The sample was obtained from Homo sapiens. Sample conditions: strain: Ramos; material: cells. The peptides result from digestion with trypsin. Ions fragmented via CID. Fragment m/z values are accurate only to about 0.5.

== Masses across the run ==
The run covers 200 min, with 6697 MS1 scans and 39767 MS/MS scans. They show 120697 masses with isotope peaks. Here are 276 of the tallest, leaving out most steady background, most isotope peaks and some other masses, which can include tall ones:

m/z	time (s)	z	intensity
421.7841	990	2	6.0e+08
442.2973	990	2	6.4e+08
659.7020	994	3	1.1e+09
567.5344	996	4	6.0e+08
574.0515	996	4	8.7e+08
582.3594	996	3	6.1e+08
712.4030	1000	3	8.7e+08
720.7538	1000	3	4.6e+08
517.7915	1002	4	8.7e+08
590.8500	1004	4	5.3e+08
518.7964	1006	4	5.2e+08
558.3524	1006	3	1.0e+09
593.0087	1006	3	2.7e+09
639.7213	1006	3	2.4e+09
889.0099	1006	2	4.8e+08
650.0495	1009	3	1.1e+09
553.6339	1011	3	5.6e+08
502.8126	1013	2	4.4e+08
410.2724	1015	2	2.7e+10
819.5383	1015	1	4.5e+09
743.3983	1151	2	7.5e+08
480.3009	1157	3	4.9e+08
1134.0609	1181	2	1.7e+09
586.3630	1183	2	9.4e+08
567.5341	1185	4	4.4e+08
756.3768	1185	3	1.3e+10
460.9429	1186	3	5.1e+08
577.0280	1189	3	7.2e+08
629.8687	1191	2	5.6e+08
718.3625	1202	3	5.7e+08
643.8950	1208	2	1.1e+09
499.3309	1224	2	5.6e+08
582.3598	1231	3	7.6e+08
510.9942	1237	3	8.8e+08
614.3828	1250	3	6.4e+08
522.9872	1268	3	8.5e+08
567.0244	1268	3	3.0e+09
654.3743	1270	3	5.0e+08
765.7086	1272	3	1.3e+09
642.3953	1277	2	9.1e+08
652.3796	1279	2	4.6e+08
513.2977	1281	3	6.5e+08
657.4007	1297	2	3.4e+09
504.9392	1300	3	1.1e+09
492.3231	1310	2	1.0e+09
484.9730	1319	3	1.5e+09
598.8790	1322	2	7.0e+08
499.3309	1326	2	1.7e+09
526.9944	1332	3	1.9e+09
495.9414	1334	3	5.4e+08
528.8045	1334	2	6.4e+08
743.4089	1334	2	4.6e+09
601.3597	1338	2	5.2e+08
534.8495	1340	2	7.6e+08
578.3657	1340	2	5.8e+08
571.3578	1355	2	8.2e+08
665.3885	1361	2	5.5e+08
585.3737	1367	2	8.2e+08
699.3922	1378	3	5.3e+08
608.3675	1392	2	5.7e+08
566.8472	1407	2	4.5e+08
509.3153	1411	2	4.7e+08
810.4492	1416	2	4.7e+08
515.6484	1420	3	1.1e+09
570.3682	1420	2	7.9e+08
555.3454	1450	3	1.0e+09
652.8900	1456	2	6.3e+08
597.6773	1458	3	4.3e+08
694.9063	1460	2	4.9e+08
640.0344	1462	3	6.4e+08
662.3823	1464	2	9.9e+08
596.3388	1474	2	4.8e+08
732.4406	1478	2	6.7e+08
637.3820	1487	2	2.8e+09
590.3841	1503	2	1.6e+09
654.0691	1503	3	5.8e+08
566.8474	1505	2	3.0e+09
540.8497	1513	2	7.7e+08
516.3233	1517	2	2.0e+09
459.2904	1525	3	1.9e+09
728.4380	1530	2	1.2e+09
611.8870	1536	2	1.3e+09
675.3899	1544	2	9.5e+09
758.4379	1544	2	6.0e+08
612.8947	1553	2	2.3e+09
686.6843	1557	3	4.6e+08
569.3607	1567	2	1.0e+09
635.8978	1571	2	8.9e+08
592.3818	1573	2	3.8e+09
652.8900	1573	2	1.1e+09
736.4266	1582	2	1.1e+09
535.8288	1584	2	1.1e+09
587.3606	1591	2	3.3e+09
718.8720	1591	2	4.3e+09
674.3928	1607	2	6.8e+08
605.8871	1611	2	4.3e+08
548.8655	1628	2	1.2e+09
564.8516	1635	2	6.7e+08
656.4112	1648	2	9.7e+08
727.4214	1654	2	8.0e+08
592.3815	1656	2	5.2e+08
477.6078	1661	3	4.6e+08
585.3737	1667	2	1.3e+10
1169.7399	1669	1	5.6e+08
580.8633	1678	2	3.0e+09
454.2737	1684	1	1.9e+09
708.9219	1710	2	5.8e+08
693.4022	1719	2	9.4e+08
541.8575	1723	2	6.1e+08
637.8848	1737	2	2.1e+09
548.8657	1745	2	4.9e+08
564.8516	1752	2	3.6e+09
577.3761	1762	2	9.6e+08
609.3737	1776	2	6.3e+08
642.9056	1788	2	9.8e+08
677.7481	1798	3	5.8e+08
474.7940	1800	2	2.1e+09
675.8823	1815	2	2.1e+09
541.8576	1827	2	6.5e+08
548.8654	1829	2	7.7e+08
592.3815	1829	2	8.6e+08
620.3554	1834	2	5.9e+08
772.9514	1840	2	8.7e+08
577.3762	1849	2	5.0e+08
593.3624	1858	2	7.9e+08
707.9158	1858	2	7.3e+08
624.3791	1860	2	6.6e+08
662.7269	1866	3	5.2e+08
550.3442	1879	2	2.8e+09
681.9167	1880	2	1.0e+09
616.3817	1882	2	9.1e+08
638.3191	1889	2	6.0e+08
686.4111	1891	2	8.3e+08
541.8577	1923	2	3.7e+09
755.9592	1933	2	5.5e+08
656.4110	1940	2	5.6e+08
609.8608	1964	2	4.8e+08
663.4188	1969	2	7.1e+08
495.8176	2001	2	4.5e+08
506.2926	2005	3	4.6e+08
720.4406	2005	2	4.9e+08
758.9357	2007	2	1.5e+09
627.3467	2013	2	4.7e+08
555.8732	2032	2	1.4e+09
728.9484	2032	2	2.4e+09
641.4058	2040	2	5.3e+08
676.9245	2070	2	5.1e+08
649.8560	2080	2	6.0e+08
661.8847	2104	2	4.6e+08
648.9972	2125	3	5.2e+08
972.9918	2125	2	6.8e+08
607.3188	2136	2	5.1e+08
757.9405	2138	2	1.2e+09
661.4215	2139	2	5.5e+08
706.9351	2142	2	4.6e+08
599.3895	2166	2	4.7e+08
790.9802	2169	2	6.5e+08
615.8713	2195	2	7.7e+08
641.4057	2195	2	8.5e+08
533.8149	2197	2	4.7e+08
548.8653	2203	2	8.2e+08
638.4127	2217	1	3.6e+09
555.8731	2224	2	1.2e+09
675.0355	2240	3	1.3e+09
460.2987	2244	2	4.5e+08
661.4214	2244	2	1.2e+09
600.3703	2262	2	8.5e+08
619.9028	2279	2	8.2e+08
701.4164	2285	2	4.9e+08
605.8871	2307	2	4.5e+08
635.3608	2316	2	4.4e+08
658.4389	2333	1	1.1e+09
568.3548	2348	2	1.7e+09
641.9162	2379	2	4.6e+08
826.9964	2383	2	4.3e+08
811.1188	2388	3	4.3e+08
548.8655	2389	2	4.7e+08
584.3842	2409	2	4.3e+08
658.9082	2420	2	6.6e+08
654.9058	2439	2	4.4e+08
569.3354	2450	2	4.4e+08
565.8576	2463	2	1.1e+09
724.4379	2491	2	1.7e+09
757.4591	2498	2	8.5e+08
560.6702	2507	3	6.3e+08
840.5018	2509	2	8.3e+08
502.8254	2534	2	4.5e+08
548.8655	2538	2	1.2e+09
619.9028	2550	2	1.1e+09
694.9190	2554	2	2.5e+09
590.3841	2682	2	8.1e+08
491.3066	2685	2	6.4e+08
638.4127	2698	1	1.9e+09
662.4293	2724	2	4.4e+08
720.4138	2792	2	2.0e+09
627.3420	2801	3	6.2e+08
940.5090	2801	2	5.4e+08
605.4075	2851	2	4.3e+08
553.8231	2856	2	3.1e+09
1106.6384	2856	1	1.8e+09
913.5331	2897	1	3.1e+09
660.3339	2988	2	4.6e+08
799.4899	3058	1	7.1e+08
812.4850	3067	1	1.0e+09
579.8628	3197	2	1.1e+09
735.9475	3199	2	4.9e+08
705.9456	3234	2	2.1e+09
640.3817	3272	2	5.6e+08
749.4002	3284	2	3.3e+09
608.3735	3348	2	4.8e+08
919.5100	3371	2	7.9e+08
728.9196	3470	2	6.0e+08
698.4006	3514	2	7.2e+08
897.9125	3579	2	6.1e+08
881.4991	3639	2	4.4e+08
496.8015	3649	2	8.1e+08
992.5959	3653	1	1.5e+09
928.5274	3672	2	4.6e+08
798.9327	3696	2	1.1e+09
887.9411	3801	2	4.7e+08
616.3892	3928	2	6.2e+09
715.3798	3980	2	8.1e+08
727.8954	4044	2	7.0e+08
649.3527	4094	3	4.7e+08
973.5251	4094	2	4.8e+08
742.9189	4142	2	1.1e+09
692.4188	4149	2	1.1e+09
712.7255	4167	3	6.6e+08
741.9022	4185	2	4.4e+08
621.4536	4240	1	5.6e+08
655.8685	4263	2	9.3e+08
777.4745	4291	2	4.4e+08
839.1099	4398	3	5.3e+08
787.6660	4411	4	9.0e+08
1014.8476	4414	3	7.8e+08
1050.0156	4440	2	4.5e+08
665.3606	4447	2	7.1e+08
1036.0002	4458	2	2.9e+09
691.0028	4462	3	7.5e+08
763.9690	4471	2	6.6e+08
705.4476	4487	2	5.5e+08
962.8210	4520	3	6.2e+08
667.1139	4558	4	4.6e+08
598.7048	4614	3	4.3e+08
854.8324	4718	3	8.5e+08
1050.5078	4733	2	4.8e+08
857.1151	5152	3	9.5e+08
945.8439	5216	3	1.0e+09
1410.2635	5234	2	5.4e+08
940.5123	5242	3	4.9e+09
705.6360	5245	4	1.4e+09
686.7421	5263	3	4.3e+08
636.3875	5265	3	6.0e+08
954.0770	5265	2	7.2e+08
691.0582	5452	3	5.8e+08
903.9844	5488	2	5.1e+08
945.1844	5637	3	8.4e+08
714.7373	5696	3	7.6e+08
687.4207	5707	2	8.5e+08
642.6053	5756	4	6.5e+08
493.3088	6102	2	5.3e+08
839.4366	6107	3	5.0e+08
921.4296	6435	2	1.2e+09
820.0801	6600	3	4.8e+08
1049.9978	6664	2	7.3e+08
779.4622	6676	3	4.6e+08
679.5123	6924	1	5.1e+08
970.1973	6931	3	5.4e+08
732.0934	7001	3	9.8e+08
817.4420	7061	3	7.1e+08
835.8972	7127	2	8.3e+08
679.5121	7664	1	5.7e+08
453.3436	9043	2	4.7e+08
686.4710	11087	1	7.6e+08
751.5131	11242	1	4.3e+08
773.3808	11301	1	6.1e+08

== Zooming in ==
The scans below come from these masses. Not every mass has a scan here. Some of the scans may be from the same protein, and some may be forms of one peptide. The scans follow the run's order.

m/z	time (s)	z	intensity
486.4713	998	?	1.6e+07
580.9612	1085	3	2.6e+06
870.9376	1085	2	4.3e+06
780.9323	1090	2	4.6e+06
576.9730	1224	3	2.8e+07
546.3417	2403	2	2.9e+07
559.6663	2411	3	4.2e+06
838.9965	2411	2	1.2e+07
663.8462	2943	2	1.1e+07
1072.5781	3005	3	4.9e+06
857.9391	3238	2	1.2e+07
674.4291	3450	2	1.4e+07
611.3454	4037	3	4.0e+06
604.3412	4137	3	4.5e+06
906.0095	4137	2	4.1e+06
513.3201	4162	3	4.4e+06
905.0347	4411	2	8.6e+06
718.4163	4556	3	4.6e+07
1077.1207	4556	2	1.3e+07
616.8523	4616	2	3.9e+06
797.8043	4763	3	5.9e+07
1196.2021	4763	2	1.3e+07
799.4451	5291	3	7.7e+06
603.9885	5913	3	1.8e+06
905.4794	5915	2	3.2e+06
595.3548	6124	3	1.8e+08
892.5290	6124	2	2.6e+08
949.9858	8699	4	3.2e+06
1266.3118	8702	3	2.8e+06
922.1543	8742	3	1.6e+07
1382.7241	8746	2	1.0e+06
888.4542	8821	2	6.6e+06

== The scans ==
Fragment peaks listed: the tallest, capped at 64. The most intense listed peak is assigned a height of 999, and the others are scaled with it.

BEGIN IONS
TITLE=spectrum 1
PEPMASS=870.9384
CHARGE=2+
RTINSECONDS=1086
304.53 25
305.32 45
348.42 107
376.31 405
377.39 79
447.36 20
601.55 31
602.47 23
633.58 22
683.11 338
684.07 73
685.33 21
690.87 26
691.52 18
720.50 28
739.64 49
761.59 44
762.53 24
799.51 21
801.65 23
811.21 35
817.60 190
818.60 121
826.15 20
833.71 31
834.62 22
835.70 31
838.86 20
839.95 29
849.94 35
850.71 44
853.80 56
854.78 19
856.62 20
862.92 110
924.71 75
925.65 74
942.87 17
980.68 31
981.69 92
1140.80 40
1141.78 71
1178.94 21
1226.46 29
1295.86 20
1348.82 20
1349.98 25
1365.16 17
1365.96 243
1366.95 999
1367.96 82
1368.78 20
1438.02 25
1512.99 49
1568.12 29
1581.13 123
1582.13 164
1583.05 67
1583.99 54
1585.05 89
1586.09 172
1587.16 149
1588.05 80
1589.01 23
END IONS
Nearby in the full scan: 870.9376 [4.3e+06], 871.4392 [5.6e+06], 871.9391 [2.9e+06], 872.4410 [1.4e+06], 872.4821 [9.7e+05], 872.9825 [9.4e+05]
Assignment: [TMTpro]-APQC[Carbamidomethyl]YPSSVNSAR
Estimated probability: 0.99
From: CCR4-NOT transcription complex subunit 10 (CNOT10, Q9H9A5)
Fragment annotation:
447.36	y4
633.58	y6
720.50	y7
817.60	y8
980.68	y9
1140.80	y10
1365.96	y12
683.11	y12++
376.31	b1
601.55	b3
761.59	b4
924.71	b5
799.51	y8-H2O
348.42	a1
377.39	b1 iso1
762.53	b4 iso1
818.60	y8 iso1

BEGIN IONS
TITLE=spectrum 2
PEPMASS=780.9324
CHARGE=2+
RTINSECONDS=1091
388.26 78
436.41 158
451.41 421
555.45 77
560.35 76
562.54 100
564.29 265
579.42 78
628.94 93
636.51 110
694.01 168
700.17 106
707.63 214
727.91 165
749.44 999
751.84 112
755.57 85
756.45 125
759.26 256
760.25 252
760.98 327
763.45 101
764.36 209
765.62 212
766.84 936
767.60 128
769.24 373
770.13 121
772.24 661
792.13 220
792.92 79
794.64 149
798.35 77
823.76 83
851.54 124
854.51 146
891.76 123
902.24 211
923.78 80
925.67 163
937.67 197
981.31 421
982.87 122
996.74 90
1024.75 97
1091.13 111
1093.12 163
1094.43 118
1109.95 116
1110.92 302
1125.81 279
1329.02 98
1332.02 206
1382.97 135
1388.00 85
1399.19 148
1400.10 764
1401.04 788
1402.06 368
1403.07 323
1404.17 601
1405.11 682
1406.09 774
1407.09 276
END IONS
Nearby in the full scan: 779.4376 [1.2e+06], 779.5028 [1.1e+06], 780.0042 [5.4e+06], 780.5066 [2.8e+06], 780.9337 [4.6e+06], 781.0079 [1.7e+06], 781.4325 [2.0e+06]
Assignment: [TMTpro]-MTTESAGQK[TMTpro]
Estimated probability: 0.99
From: Fanconi anemia core complex-associated protein 100 (FAAP100, Q0VG06)
Fragment annotation:
451.41	y1
579.42	y2
636.51	y3
707.63	y4
794.64	y5
923.78	y6
1024.75	y7
1125.81	y8
436.41	b1
854.51	b5
925.67	b6
1110.92	b8
562.54	y2-NH3
749.44	b4-H2O
772.24	p-H2O++

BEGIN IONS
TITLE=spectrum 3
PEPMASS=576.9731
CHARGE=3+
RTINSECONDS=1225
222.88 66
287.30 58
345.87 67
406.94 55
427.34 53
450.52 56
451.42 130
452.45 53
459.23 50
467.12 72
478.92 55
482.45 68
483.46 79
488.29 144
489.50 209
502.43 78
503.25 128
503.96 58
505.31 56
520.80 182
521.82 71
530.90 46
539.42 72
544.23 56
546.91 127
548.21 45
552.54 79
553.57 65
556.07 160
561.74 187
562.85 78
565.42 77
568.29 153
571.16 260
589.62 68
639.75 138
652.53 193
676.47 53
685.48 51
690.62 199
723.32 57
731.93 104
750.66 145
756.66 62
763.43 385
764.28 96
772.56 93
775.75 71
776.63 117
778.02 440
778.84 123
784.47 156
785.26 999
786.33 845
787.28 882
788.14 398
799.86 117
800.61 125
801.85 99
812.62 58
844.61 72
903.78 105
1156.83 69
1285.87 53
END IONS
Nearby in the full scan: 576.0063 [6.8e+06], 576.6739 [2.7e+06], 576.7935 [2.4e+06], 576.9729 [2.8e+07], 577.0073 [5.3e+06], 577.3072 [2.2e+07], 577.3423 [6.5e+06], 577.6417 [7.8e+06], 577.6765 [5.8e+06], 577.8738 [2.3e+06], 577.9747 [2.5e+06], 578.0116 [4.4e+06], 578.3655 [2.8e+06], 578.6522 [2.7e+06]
Assignment: [TMTpro]-LAYC[Carbamidomethyl]QSEELRR
Estimated probability: 0.98
From: DNA primase large subunit (PRIM2, P49643)
Fragment annotation:
222.88	y3++
287.30	y4++
459.23	y7++
539.42	y8++
489.50	b2
652.53	b3
812.62	b4
778.02	b10++
427.34	y3-NH3
505.31	b6-H2O++
784.47	a4
571.16	p-H2O+++

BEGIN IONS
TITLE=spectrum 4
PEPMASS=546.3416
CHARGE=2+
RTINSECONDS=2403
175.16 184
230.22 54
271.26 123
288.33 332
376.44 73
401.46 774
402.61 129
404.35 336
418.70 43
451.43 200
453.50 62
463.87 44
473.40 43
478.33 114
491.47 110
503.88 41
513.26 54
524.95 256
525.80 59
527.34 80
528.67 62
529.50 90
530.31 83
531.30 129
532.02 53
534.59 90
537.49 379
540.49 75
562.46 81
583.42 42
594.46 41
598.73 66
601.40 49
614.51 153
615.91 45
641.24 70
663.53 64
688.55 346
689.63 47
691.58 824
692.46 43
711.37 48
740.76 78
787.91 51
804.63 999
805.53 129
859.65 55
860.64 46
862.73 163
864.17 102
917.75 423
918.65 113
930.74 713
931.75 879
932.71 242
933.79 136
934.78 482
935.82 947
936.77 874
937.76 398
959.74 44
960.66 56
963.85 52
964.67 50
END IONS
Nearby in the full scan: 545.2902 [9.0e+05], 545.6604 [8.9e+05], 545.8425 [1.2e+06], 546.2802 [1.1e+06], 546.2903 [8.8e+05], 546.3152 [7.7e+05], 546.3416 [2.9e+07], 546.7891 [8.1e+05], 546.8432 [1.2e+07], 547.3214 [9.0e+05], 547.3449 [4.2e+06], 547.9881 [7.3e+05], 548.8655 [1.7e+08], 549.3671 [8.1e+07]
Assignment: [TMTpro]-VSAELLR
Estimated probability: 0.95
Runners-up: [TMTpro]-VSAEIIR [0.05]
From: Fanconi anemia core complex-associated protein 100 (FAAP100, Q0VG06) (or a close relative)
Fragment annotation (top candidate):
175.16	y1
288.33	y2
401.46	y3
601.40	y5
688.55	y6
404.35	b1
491.47	b2
562.46	b3
691.58	b4
804.63	b5
917.75	b6
271.26	y2-NH3
583.42	y5-H2O
473.40	b2-H2O
376.44	a1
534.59	a3
663.53	a4
537.49	p-H2O++
402.61	y3 iso1
689.63	y6 iso1
692.46	b4 iso1
805.53	b5 iso1
918.65	b6 iso1

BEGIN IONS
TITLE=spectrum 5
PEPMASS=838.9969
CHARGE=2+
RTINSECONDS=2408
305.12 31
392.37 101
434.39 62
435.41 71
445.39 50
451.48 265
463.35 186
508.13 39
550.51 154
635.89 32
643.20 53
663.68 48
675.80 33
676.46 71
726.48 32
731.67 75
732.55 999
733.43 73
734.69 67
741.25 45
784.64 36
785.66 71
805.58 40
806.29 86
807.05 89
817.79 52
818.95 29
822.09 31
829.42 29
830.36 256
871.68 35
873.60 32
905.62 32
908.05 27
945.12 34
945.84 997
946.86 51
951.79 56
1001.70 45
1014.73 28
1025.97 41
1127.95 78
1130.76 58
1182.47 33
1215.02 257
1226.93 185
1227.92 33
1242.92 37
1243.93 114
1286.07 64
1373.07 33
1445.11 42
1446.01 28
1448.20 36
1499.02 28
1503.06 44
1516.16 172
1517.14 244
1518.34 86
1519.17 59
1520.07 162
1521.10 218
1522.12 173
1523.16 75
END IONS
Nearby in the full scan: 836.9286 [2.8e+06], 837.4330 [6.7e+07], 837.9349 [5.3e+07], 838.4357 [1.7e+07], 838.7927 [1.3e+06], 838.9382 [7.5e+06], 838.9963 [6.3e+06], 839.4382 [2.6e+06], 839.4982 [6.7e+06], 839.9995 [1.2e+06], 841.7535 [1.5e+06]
Assignment: [TMTpro]-SAPGDPNALVK[TMTpro]
Estimated probability: 0.99
From: Fanconi anemia core complex-associated protein 100 (FAAP100, Q0VG06)
Fragment annotation:
451.48	y1
550.51	y2
663.68	y3
734.69	y4
945.84	y6
1215.02	y9
1286.07	y10
392.37	b1
463.35	b2
732.55	b5
829.42	b6
1014.73	b8
1127.95	b9
1226.93	b10
434.39	y1-NH3
445.39	b2-H2O
435.41	a2
830.36	p-H2O++
733.43	b5 iso1
946.86	y6 iso1
1227.92	b10 iso1

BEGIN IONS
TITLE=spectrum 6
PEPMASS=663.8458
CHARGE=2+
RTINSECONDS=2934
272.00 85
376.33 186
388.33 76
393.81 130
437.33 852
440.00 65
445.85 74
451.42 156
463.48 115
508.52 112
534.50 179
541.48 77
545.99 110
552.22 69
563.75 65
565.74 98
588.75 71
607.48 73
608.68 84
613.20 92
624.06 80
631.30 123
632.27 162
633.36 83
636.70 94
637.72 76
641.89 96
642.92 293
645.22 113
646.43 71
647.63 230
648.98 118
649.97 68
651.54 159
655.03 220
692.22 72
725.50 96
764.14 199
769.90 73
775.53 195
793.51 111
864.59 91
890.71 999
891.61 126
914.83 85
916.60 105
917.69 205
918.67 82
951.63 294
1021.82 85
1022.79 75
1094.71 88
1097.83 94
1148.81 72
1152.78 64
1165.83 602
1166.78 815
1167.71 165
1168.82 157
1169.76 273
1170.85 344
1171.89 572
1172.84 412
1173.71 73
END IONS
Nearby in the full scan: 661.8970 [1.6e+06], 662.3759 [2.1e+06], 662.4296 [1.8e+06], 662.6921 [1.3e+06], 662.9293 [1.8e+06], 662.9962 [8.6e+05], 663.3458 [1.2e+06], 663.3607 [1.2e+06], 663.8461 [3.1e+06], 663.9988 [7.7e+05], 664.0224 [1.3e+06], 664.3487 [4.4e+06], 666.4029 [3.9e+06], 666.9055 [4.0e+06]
Assignment: [TMTpro]-ASALQDMMR
Estimated probability: 0.99
From: Exportin-T (XPOT, O43592)
Fragment annotation:
437.33	y3
552.22	y4
793.51	y6
864.59	y7
951.63	y8
376.33	b1
463.48	b2
534.50	b3
647.63	b4
890.71	b6
1021.82	b7
1152.78	b8
775.53	b5 or y6-H2O
655.03	p-H2O++
891.61	b6 iso1

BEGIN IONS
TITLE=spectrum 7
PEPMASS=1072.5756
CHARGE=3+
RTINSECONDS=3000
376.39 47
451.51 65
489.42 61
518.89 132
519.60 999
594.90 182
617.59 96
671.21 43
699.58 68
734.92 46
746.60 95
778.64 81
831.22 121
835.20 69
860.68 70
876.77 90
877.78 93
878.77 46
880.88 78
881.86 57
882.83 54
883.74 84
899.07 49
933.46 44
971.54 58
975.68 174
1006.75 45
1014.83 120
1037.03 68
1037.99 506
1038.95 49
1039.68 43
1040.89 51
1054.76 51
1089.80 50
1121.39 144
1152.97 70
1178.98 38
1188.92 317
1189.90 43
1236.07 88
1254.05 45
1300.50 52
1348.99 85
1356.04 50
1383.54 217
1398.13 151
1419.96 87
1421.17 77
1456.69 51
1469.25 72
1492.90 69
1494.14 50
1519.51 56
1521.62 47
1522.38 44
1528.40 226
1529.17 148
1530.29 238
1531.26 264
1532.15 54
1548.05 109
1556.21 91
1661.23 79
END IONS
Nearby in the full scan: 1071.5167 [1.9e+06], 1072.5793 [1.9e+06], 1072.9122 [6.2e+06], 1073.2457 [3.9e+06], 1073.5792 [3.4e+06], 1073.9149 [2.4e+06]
Assignment: [TMTpro]-ALQENDNVC[Carbamidomethyl]AQLSAGSTDPGK[TMTpro]K[TMTpro]
Estimated probability: 0.99
From: CCR4-NOT transcription complex subunit 10 (CNOT10, Q9H9A5)
Fragment annotation:
451.51	y1
883.74	y2
1037.99	y4
519.60	y4++
1152.97	y5
1254.05	y6
1398.13	y8
1469.25	y9
1556.21	y10
778.64	y10++
835.20	y11++
1014.83	y14++
1121.39	y16++
1178.98	y17++
1300.50	y19++
376.39	b1
489.42	b2
617.59	b3
746.60	b4
860.68	b5
975.68	b6
1089.80	b7
1188.92	b8
1348.99	b9
1419.96	b10
1548.05	b11
1661.23	b12
831.22	b12++
1383.54	b21++
1236.07	y18++ or y6-H2O
1038.95	y4 iso1
1189.90	b8 iso1

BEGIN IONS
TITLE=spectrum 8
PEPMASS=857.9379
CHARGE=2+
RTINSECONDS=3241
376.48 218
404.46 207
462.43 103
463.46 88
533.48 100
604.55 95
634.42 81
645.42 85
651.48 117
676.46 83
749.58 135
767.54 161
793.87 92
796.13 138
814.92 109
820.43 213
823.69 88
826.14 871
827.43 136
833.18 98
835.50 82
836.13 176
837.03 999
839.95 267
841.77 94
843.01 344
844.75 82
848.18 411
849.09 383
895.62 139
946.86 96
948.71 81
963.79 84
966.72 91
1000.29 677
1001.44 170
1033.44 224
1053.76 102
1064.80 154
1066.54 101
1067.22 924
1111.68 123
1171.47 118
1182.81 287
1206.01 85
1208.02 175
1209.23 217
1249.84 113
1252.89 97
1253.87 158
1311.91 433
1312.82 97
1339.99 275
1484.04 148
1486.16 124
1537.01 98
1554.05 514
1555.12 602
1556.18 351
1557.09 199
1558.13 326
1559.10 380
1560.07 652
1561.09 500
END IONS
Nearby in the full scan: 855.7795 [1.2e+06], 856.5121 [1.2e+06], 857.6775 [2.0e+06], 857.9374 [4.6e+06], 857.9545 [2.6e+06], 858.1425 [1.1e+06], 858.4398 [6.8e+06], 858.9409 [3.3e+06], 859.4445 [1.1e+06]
Assignment: [TMTpro]-VEAYQWSVSEGR
Estimated probability: 0.60
From: Phospholipase A-2-activating protein (PLAA, Q9Y263), if the peptide is right
Fragment annotation:
634.42	y6
820.43	y7
948.71	y8
1111.68	y9
1182.81	y10
1311.91	y11
404.46	b1
533.48	b2
604.55	b3
767.54	b4
895.62	b5
1484.04	b10
749.58	b4-H2O
1064.80	b6-NH3
1249.84	b8-H2O
376.48	a1
1312.82	y11 iso1

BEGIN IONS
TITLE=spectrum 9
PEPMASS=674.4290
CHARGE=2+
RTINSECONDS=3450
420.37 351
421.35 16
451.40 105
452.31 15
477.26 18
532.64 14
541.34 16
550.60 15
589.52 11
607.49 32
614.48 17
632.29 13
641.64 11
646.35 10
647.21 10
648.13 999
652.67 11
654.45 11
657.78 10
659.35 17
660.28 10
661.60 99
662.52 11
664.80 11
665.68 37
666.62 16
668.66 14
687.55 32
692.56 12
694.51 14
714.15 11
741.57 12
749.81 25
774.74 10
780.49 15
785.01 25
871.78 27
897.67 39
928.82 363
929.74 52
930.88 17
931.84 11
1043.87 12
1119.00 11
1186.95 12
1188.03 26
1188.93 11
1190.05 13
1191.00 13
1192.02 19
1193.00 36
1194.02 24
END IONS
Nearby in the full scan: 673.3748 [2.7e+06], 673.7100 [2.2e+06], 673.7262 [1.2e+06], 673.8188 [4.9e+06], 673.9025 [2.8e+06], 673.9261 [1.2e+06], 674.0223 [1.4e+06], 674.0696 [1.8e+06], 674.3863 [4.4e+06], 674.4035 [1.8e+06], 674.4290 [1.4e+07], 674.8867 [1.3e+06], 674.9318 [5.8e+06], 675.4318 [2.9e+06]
Assignment: [TMTpro]-DGLPLPK[TMTpro]
Estimated probability: 0.75
From: Isoform 5 of Immunoglobulin-like and fibronectin type III domain-containing protein 1 (IGFN1, Q86VF2-5) (or a close relative), if the peptide is right
Fragment annotation:
451.40	y1
661.60	y3
871.78	y5
928.82	y6
420.37	b1
687.55	b4
897.67	b6
665.68	p-H2O++
421.35	b1 iso1
452.31	y1 iso1
662.52	y3 iso1
929.74	y6 iso1

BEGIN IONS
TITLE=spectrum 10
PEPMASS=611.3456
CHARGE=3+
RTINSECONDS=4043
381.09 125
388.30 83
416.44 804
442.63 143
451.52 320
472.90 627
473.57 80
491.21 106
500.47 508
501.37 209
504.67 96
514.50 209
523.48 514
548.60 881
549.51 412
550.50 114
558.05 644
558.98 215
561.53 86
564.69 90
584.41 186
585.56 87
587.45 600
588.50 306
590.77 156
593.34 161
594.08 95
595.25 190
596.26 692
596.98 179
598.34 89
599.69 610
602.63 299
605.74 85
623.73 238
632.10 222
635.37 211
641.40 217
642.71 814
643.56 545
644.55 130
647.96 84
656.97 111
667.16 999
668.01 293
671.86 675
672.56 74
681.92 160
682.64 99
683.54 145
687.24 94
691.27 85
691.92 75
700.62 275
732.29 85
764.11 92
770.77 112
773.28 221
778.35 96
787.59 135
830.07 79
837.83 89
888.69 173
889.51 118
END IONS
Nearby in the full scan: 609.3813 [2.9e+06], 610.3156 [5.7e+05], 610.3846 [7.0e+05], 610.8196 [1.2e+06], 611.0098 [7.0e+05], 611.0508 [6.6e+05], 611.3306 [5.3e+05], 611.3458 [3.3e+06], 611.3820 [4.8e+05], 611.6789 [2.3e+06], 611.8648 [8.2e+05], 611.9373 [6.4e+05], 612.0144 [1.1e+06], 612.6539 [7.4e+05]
Assignment: [TMTpro]-AGAQQALTSLSPDLR
Estimated probability: 0.90
From: Xylulose kinase (XYLB, O75191)
Fragment annotation:
500.47	y4
587.45	y5
787.59	y7
888.69	y8
472.90	b7++
523.48	b8++
623.73	b10++
667.16	b11++
773.28	b13++
558.05	b9-H2O++
700.62	y6 or y13++
605.74	p-H2O+++
588.50	y5 iso1
889.51	y8 iso1

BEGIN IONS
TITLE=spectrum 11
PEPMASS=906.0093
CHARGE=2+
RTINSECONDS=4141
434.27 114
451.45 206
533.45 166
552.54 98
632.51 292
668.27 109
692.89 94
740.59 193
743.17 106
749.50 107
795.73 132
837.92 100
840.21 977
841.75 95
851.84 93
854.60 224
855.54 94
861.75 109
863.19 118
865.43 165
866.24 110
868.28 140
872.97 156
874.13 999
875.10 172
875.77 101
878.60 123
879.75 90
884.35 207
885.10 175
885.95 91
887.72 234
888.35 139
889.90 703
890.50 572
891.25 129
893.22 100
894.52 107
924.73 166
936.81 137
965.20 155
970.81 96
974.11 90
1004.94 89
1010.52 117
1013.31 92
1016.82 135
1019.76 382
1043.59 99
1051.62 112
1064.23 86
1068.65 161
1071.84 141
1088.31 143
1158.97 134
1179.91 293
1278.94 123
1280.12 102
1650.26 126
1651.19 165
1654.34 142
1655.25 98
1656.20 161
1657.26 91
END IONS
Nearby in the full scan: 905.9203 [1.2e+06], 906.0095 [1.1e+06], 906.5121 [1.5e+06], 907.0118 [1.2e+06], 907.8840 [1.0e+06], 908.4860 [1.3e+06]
Assignment: [TMTpro]-EVVYEFSTTK[TMTpro]
Estimated probability: 0.99
From: Little elongation complex subunit 1 (ICE1, Q9Y2F5)
Fragment annotation:
451.45	y1
552.54	y2
740.59	y4
887.72	y5
1016.82	y6
1179.91	y7
1278.94	y8
434.27	b1
533.45	b2
632.51	b3
795.73	b4
924.73	b5
1071.84	b6
1280.12	y8 iso1

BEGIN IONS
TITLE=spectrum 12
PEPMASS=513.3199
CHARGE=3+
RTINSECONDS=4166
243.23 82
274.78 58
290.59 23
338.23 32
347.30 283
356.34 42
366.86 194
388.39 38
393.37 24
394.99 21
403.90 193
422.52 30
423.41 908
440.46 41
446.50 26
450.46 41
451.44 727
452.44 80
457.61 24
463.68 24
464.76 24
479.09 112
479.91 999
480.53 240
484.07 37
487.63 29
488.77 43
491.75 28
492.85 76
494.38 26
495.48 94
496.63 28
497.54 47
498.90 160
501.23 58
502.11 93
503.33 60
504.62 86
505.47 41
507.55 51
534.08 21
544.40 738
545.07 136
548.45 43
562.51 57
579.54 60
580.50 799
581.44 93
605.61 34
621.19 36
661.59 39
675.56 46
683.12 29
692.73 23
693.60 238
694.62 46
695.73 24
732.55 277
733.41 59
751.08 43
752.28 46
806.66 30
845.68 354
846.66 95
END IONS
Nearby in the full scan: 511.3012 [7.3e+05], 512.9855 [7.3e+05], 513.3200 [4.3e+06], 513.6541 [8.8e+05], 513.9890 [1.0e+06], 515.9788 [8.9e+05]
Assignment: [TMTpro]-ENLAILEK[TMTpro]
Estimated probability: 0.65
Runners-up: [TMTpro]-ENLALLEK[TMTpro] [0.35]
From: Ubiquitin-conjugating enzyme E2 Q1 (UBE2Q1, Q7Z7E8) (or a close relative)
Fragment annotation (top candidate):
451.44	y1
580.50	y2
693.60	y3
347.30	y3++
806.66	y4
403.90	y4++
548.45	b2
661.59	b3
732.55	b4
366.86	b4++
845.68	b5
423.41	b5++
479.91	b6++
544.40	b7++
562.51	y2-H2O
675.56	y3-H2O
452.44	y1 iso1
581.44	y2 iso1
694.62	y3 iso1
733.41	b4 iso1
846.66	b5 iso1

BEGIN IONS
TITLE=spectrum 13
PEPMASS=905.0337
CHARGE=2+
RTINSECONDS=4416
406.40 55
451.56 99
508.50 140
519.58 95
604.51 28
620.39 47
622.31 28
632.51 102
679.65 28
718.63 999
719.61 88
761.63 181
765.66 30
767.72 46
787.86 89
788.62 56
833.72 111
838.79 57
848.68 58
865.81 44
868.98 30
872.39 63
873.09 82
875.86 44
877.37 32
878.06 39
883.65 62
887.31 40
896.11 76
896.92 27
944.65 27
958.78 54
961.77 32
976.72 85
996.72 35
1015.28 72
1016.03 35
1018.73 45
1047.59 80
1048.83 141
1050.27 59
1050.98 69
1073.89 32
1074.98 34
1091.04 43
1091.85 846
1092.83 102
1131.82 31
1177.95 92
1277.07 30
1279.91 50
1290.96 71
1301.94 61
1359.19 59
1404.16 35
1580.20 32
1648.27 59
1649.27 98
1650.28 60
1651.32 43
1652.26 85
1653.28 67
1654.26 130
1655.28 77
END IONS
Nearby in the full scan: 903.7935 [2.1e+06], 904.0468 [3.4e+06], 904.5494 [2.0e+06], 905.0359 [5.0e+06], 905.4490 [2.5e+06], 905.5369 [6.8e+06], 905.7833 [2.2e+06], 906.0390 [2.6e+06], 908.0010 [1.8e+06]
Assignment: [TMTpro]-TILESQDPLGK[TMTpro]
Estimated probability: 0.99
From: tRNA pseudouridine synthase-like 1 (PUSL1, Q8N0Z8)
Fragment annotation:
451.56	y1
508.50	y2
718.63	y4
833.72	y5
961.77	y6
1048.83	y7
1177.95	y8
1290.96	y9
1404.16	y10
406.40	b1
519.58	b2
632.51	b3
761.63	b4
848.68	b5
976.72	b6
1091.85	b7
1301.94	b9
944.65	y6-NH3
958.78	b6-H2O
1073.89	b7-H2O
719.61	y4 iso1
1092.83	b7 iso1

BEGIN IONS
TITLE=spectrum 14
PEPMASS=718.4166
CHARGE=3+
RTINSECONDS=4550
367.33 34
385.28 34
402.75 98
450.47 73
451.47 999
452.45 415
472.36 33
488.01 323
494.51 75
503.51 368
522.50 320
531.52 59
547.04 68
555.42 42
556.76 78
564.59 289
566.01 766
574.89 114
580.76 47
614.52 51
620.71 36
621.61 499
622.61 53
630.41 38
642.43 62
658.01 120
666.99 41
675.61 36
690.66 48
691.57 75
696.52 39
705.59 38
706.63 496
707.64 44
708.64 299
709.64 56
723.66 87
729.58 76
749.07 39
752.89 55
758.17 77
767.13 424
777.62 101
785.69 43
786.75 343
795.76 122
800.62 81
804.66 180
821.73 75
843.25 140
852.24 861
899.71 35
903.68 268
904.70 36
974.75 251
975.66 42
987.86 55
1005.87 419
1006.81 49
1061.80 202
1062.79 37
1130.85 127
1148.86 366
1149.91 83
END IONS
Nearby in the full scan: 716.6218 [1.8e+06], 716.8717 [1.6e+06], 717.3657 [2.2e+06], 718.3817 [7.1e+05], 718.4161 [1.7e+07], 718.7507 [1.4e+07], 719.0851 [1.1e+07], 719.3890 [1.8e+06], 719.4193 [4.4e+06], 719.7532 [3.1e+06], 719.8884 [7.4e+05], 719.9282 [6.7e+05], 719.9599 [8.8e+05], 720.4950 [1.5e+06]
Assignment: [TMTpro]-EQEIVASSPSLSGLK[TMTpro]
Estimated probability: 0.99
From: DNA primase large subunit (PRIM2, P49643)
Fragment annotation:
451.47	y1
564.59	y2
621.61	y3
708.64	y4
821.73	y5
1005.87	y7
503.51	y7++
547.04	y8++
675.61	y11++
804.66	b4
903.68	b5
974.75	b6
1061.80	b7
531.52	b7++
1148.86	b8
574.89	b8++
767.13	b12++
795.76	b13++
852.24	b14++
690.66	y4-H2O
522.50	b7-H2O++
1130.85	b8-H2O
566.01	b8-H2O++
614.52	b9-H2O++
658.01	b10-H2O++
786.75	b13-H2O++
843.25	b14-H2O++
452.45	y1 iso1
622.61	y3 iso1
709.64	y4 iso1
904.70	b5 iso1
975.66	b6 iso1
1006.81	y7 iso1
1062.79	b7 iso1
1149.91	b8 iso1

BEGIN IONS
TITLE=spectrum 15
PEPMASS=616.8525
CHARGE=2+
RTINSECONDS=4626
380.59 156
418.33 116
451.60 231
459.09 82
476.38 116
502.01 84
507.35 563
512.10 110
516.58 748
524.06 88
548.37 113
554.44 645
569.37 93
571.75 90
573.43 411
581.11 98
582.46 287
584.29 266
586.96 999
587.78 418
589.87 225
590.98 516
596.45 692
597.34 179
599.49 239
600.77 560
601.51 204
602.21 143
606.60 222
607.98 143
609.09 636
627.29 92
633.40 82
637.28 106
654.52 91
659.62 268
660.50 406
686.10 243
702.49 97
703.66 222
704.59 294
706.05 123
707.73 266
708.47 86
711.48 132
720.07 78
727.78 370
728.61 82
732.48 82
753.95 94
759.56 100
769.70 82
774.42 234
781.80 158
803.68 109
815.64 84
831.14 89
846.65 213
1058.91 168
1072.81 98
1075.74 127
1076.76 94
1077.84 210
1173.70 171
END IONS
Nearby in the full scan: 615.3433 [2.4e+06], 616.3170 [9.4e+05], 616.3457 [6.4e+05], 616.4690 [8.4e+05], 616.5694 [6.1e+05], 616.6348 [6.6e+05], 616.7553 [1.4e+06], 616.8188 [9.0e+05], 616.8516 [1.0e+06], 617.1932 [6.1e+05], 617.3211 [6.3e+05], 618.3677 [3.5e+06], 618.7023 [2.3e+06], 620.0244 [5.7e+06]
Assignment: [TMTpro]-LLEWPDR
Estimated probability: 0.90
From: Protein FAM193B (FAM193B, Q96PV7)
Fragment annotation:
573.43	y4
702.49	y5
815.64	y6
418.33	b1
660.50	b3
846.65	b4
607.98	p-H2O++

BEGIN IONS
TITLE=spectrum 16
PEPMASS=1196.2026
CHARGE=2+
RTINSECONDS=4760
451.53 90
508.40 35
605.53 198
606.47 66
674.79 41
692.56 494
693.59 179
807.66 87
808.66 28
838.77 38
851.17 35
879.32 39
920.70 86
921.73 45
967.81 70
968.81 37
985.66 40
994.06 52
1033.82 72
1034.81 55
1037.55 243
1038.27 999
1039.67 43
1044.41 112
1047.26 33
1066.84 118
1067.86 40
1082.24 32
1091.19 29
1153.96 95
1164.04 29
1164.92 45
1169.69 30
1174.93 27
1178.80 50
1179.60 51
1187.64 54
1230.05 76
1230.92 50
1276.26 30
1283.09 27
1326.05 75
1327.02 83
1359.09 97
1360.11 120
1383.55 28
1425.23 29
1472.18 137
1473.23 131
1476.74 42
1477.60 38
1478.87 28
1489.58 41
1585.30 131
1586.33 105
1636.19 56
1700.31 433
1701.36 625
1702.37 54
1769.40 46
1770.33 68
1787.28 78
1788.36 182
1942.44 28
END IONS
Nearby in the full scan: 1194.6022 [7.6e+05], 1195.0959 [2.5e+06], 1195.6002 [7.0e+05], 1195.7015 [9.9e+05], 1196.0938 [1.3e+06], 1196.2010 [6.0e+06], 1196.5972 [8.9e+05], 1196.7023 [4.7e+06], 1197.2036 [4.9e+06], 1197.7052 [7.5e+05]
Assignment: [TMTpro]-TK[TMTpro]EVYELLDSPGK[TMTpro]
Estimated probability: 0.99
From: Bifunctional phosphoribosylaminoimidazole carboxylase/phosphoribosylaminoimidazole succinocarboxamide synthetase (PAICS, P22234)
Fragment annotation:
451.53	y1
605.53	y3
692.56	y4
807.66	y5
920.70	y6
1033.82	y7
1326.05	y9
994.06	y12++
838.77	b2
967.81	b3
1066.84	b4
1230.05	b5
1359.09	b6
1472.18	b7
1585.30	b8
1700.31	b9
1787.28	b10
674.79	y4-H2O
1769.40	b10-H2O
1770.33	b10-NH3
1187.64	p-H2O++
606.47	y3 iso1
693.59	y4 iso1
808.66	y5 iso1
921.73	y6 iso1
968.81	b3 iso1
1034.81	y7 iso1
1067.86	b4 iso1
1230.92	b5 iso1
1473.23	b7 iso1
1586.33	b8 iso1

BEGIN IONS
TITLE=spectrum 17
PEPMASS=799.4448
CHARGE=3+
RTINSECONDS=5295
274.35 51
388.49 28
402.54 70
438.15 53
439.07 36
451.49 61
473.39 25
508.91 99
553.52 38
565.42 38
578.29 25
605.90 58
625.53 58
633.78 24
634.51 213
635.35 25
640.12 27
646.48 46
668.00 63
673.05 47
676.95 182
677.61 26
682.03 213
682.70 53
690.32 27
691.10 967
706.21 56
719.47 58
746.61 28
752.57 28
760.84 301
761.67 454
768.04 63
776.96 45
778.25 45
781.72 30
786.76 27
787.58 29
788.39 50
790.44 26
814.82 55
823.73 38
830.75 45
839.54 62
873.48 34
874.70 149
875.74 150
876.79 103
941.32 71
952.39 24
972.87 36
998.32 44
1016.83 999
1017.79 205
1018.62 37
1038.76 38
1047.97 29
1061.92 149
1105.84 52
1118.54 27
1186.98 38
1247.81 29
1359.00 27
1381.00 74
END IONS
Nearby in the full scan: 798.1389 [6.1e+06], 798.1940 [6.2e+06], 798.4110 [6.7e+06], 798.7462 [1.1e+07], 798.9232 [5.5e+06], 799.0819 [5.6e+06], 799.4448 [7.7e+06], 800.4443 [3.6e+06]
Assignment: IK[TMTpro]AEYEGDGIPTVFVAVAGR
Estimated probability: 0.85
From: Bifunctional phosphoribosylaminoimidazole carboxylase/phosphoribosylaminoimidazole succinocarboxamide synthetase (PAICS, P22234)
Fragment annotation:
402.54	y4
473.39	y5
1016.83	y10
508.91	y10++
1186.98	y12
1359.00	y14
746.61	b4
1038.76	b6
634.51	b9++
1381.00	b10
691.10	b10++
998.32	b16++
1047.97	b17++
682.03	b10-H2O++
1017.79	y10 iso1

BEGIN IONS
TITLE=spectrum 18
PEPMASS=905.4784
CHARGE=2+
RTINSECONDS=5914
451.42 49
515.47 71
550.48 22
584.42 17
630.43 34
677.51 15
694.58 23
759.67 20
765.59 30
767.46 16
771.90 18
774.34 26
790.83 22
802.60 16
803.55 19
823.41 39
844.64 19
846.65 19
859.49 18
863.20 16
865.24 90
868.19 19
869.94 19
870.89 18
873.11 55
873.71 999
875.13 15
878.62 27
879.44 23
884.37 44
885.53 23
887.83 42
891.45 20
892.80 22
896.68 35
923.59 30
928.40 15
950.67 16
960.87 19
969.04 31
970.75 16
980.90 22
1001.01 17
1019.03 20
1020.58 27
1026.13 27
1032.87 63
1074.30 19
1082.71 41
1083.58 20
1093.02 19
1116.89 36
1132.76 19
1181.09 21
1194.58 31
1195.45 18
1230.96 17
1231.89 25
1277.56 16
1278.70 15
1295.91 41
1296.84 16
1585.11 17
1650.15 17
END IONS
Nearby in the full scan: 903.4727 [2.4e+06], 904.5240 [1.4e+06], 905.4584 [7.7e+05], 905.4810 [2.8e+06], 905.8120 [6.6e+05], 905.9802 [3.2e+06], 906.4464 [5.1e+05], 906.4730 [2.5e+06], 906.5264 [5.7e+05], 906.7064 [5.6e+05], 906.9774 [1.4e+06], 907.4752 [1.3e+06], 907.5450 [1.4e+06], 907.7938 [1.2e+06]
Assignment: [TMTpro]-QM[Oxidation]NPFIEDILNR
Estimated probability: 0.90
From: Exportin-T (XPOT, O43592)
Fragment annotation:
515.47	y4
630.43	y5
1116.89	y9
694.58	b3
1295.91	b8
896.68	p-H2O++
1296.84	b8 iso1

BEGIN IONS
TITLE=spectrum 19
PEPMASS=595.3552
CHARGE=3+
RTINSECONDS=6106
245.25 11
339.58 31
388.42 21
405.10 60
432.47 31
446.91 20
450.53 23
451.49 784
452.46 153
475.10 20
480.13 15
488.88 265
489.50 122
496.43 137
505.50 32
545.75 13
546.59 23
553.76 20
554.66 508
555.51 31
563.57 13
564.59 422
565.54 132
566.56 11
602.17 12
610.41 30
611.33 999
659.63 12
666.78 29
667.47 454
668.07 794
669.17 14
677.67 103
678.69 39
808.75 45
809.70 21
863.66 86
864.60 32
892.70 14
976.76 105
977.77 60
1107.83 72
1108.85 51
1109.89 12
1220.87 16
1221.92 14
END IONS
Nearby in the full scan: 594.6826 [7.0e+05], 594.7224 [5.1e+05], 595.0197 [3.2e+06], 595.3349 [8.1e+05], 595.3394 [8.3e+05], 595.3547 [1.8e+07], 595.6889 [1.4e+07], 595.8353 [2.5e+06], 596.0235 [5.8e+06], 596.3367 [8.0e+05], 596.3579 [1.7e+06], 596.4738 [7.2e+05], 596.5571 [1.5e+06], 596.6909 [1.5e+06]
Assignment: [TMTpro]-FLLGDGSPEIK[TMTpro]
Estimated probability: 0.98
From: Isoform 5 of Immunoglobulin-like and fibronectin type III domain-containing protein 1 (IGFN1, Q86VF2-5)
Fragment annotation:
451.49	y1
564.59	y2
610.41	y9++
1220.87	b9
976.76	b7-H2O
488.88	b7-H2O++
977.77	b7-H2O iso1
1221.92	b9 iso1

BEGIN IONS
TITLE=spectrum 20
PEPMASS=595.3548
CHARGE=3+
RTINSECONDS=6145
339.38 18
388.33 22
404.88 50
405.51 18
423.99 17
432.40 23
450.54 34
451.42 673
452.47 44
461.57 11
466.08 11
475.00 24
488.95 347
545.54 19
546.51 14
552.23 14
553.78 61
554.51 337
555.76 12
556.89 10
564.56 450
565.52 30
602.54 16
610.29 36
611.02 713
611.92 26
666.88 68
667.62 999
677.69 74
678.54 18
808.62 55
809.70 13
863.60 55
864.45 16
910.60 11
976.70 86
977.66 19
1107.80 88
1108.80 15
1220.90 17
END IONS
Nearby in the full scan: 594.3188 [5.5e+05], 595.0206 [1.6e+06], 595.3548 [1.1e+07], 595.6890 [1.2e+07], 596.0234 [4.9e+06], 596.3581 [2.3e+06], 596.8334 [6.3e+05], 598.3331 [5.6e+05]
Same precursor as scan 19. Shared peaks include scan 19's y1, y2 and y9++.
Assignment: [TMTpro]-FLLGDGSPEIK[TMTpro]
Estimated probability: 0.90
From: Isoform 5 of Immunoglobulin-like and fibronectin type III domain-containing protein 1 (IGFN1, Q86VF2-5)
Fragment annotation:
451.42	y1
564.56	y2
553.78	y8++
610.29	y9++
666.88	y10++
976.70	b7-H2O
488.95	b7-H2O++
977.66	b7-H2O iso1

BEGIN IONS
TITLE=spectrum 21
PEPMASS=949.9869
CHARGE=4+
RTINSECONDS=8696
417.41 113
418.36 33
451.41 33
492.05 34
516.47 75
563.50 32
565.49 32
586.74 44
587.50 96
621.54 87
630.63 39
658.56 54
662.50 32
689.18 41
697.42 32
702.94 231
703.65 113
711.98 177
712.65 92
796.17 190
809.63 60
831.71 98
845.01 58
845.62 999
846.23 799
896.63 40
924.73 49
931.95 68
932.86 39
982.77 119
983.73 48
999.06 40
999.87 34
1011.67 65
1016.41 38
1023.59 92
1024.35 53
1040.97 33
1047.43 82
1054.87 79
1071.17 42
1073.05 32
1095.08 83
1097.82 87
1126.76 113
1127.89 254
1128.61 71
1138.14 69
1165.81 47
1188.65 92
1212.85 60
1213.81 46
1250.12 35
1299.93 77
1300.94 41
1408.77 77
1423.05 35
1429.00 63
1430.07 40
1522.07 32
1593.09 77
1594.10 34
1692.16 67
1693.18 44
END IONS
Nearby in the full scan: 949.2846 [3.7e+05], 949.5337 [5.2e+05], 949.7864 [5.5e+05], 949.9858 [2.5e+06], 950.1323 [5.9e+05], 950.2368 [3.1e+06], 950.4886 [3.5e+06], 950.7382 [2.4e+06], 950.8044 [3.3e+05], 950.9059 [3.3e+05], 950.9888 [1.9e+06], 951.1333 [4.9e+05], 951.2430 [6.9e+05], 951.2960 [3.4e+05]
Assignment: [TMTpro]-IHC[Carbamidomethyl]NITESYPAVPPIWSVESDDPNLAAVLER
Estimated probability: 0.99
From: Ubiquitin-conjugating enzyme E2 Q1 (UBE2Q1, Q7Z7E8)
Fragment annotation:
417.41	y3
516.47	y4
587.50	y5
658.56	y6
982.77	y9
492.05	y9++
1097.82	y10
1212.85	y11
1299.93	y12
1054.87	y19++
630.63	b8++
711.98	b9++
796.17	b11++
845.62	b12++
924.73	b5-H2O
621.54	b8-H2O++
1126.76	b17-H2O++
983.73	y9 iso1
1213.81	y11 iso1
1300.94	y12 iso1

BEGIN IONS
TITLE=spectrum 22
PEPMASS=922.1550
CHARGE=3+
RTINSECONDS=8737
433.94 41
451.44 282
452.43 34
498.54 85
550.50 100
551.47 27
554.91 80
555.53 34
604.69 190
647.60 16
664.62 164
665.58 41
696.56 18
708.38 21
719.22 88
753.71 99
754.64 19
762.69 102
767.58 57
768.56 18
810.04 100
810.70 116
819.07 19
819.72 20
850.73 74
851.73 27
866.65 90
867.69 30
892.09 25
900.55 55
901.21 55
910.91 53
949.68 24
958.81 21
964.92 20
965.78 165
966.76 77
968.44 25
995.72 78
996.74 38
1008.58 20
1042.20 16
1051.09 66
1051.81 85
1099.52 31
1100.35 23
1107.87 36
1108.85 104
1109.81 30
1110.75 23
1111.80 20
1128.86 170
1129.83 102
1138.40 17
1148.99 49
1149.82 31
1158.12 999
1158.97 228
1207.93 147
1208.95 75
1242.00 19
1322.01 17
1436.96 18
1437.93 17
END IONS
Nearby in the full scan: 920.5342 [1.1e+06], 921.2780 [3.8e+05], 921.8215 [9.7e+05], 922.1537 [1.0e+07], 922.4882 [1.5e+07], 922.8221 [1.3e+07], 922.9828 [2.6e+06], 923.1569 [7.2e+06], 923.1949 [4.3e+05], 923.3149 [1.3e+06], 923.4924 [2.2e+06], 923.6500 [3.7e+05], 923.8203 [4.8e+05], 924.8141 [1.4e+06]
Assignment: [TMTpro]-GGNYAVELVNDSLYDWNVK[TMTpro]
Estimated probability: 0.99
From: Ubiquitin-conjugating enzyme E2 Q1 (UBE2Q1, Q7Z7E8)
Fragment annotation:
451.44	y1
550.50	y2
664.62	y3
850.73	y4
965.78	y5
1128.86	y6
696.56	b4
767.58	b5
866.65	b6
995.72	b7
498.54	b7++
1108.85	b8
554.91	b8++
1207.93	b9
604.69	b9++
1436.96	b11
719.22	b11++
762.69	b12++
753.71	b12-H2O++
810.04	b13-H2O++
1148.99	b18-H2O++
452.43	y1 iso1
551.47	y2 iso1
665.58	y3 iso1
768.56	b5 iso1
851.73	y4 iso1
867.69	b6 iso1
966.76	y5 iso1
996.74	b7 iso1
1109.81	b8 iso1
1129.83	y6 iso1
1208.95	b9 iso1
1437.93	b11 iso1

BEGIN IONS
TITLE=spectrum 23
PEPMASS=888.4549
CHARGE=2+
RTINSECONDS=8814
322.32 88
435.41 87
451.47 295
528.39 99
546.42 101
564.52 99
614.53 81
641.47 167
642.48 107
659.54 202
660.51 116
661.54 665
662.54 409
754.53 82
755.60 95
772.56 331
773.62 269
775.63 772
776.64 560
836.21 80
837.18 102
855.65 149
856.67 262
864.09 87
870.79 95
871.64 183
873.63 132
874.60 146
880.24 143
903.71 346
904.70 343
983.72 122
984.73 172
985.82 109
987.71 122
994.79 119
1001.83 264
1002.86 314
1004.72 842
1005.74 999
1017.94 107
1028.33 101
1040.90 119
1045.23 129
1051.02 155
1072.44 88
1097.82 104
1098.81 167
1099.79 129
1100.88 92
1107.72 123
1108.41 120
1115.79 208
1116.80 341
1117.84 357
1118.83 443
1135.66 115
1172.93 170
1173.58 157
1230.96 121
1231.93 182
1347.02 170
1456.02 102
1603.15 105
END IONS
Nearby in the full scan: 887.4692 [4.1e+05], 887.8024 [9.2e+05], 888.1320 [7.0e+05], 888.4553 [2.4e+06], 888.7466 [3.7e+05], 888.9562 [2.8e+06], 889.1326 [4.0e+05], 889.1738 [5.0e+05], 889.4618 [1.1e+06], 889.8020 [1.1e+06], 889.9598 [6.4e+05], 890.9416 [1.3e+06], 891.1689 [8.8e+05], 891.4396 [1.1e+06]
Assignment: no confident match

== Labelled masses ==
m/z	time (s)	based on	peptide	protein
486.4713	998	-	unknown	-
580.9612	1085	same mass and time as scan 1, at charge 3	[TMTpro]-APQC[Carbamidomethyl]YPSSVNSAR	CNOT10
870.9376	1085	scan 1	[TMTpro]-APQC[Carbamidomethyl]YPSSVNSAR	CNOT10
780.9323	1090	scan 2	[TMTpro]-MTTESAGQK[TMTpro]	FAAP100
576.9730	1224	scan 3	[TMTpro]-LAYC[Carbamidomethyl]QSEELRR	PRIM2
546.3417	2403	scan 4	[TMTpro]-VSAELLR	FAAP100 (or a close relative)
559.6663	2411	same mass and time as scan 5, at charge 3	[TMTpro]-SAPGDPNALVK[TMTpro]	FAAP100
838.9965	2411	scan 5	[TMTpro]-SAPGDPNALVK[TMTpro]	FAAP100
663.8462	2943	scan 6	[TMTpro]-ASALQDMMR	XPOT
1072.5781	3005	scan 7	[TMTpro]-ALQENDNVC[Carbamidomethyl]AQLSAGSTDPGK[TMTpro]K[TMTpro]	CNOT10
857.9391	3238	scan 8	[TMTpro]-VEAYQWSVSEGR (uncertain)	PLAA, if the peptide is right
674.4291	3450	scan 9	[TMTpro]-DGLPLPK[TMTpro] (uncertain)	IGFN1 (or a close relative), if the peptide is right
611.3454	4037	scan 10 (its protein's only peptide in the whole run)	[TMTpro]-AGAQQALTSLSPDLR	XYLB (rests on one peptide)
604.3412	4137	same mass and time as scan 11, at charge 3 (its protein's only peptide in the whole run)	[TMTpro]-EVVYEFSTTK[TMTpro]	ICE1 (rests on one peptide)
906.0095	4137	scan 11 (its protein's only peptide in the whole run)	[TMTpro]-EVVYEFSTTK[TMTpro]	ICE1 (rests on one peptide)
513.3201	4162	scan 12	[TMTpro]-ENLAILEK[TMTpro] (I or L uncertain)	UBE2Q1 (or a close relative)
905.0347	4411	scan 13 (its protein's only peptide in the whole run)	[TMTpro]-TILESQDPLGK[TMTpro]	PUSL1 (rests on one peptide)
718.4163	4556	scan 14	[TMTpro]-EQEIVASSPSLSGLK[TMTpro]	PRIM2
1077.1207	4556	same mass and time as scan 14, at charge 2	[TMTpro]-EQEIVASSPSLSGLK[TMTpro]	PRIM2
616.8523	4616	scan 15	[TMTpro]-LLEWPDR	FAM193B
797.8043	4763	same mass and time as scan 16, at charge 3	[TMTpro]-TK[TMTpro]EVYELLDSPGK[TMTpro]	PAICS
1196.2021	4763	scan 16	[TMTpro]-TK[TMTpro]EVYELLDSPGK[TMTpro]	PAICS
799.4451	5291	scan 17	IK[TMTpro]AEYEGDGIPTVFVAVAGR	PAICS
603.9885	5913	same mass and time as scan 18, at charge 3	[TMTpro]-QM[Oxidation]NPFIEDILNR	XPOT
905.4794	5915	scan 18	[TMTpro]-QM[Oxidation]NPFIEDILNR	XPOT
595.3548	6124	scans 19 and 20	[TMTpro]-FLLGDGSPEIK[TMTpro]	IGFN1
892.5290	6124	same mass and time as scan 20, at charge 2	[TMTpro]-FLLGDGSPEIK[TMTpro]	IGFN1
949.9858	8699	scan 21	[TMTpro]-IHC[Carbamidomethyl]NITESYPAVPPIWSVESDDPNLAAVLER	UBE2Q1
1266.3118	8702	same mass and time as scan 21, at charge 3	[TMTpro]-IHC[Carbamidomethyl]NITESYPAVPPIWSVESDDPNLAAVLER	UBE2Q1
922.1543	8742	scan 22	[TMTpro]-GGNYAVELVNDSLYDWNVK[TMTpro]	UBE2Q1
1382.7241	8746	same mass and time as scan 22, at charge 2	[TMTpro]-GGNYAVELVNDSLYDWNVK[TMTpro]	UBE2Q1
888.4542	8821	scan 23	unknown	-

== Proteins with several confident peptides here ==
- Scans 1 and 7: 2 peptides of CCR4-NOT transcription complex subunit 10 (CNOT10, Q9H9A5). These scans cover residues 319-340 and 630-642 of its 744 residues.
- Scans 2, 4 and 5: 3 peptides of Fanconi anemia core complex-associated protein 100 (FAAP100, Q0VG06). These scans cover residues 263-273, 446-454 and 710-716 of its 881 residues. 1 of the peptides could also come from a close relative.
- Scans 3 and 14: 2 peptides of DNA primase large subunit (PRIM2, P49643). These scans cover residues 108-118 and 163-177 of its 509 residues.
- Scans 6 and 18: 2 peptides of Exportin-T (XPOT, O43592). These scans cover residues 475-483 and 558-569 of its 962 residues.
- Scans 12, 21 and 22: 3 peptides of Ubiquitin-conjugating enzyme E2 Q1 (UBE2Q1, Q7Z7E8). These scans cover residues 104-134, 225-232 and 271-289 of its 422 residues. 1 of the peptides could also come from a close relative.
- Scans 16 and 17: 2 peptides of Bifunctional phosphoribosylaminoimidazole carboxylase/phosphoribosylaminoimidazole succinocarboxamide synthetase (PAICS, P22234). These scans cover residues 18-30 and 312-331 of its 425 residues.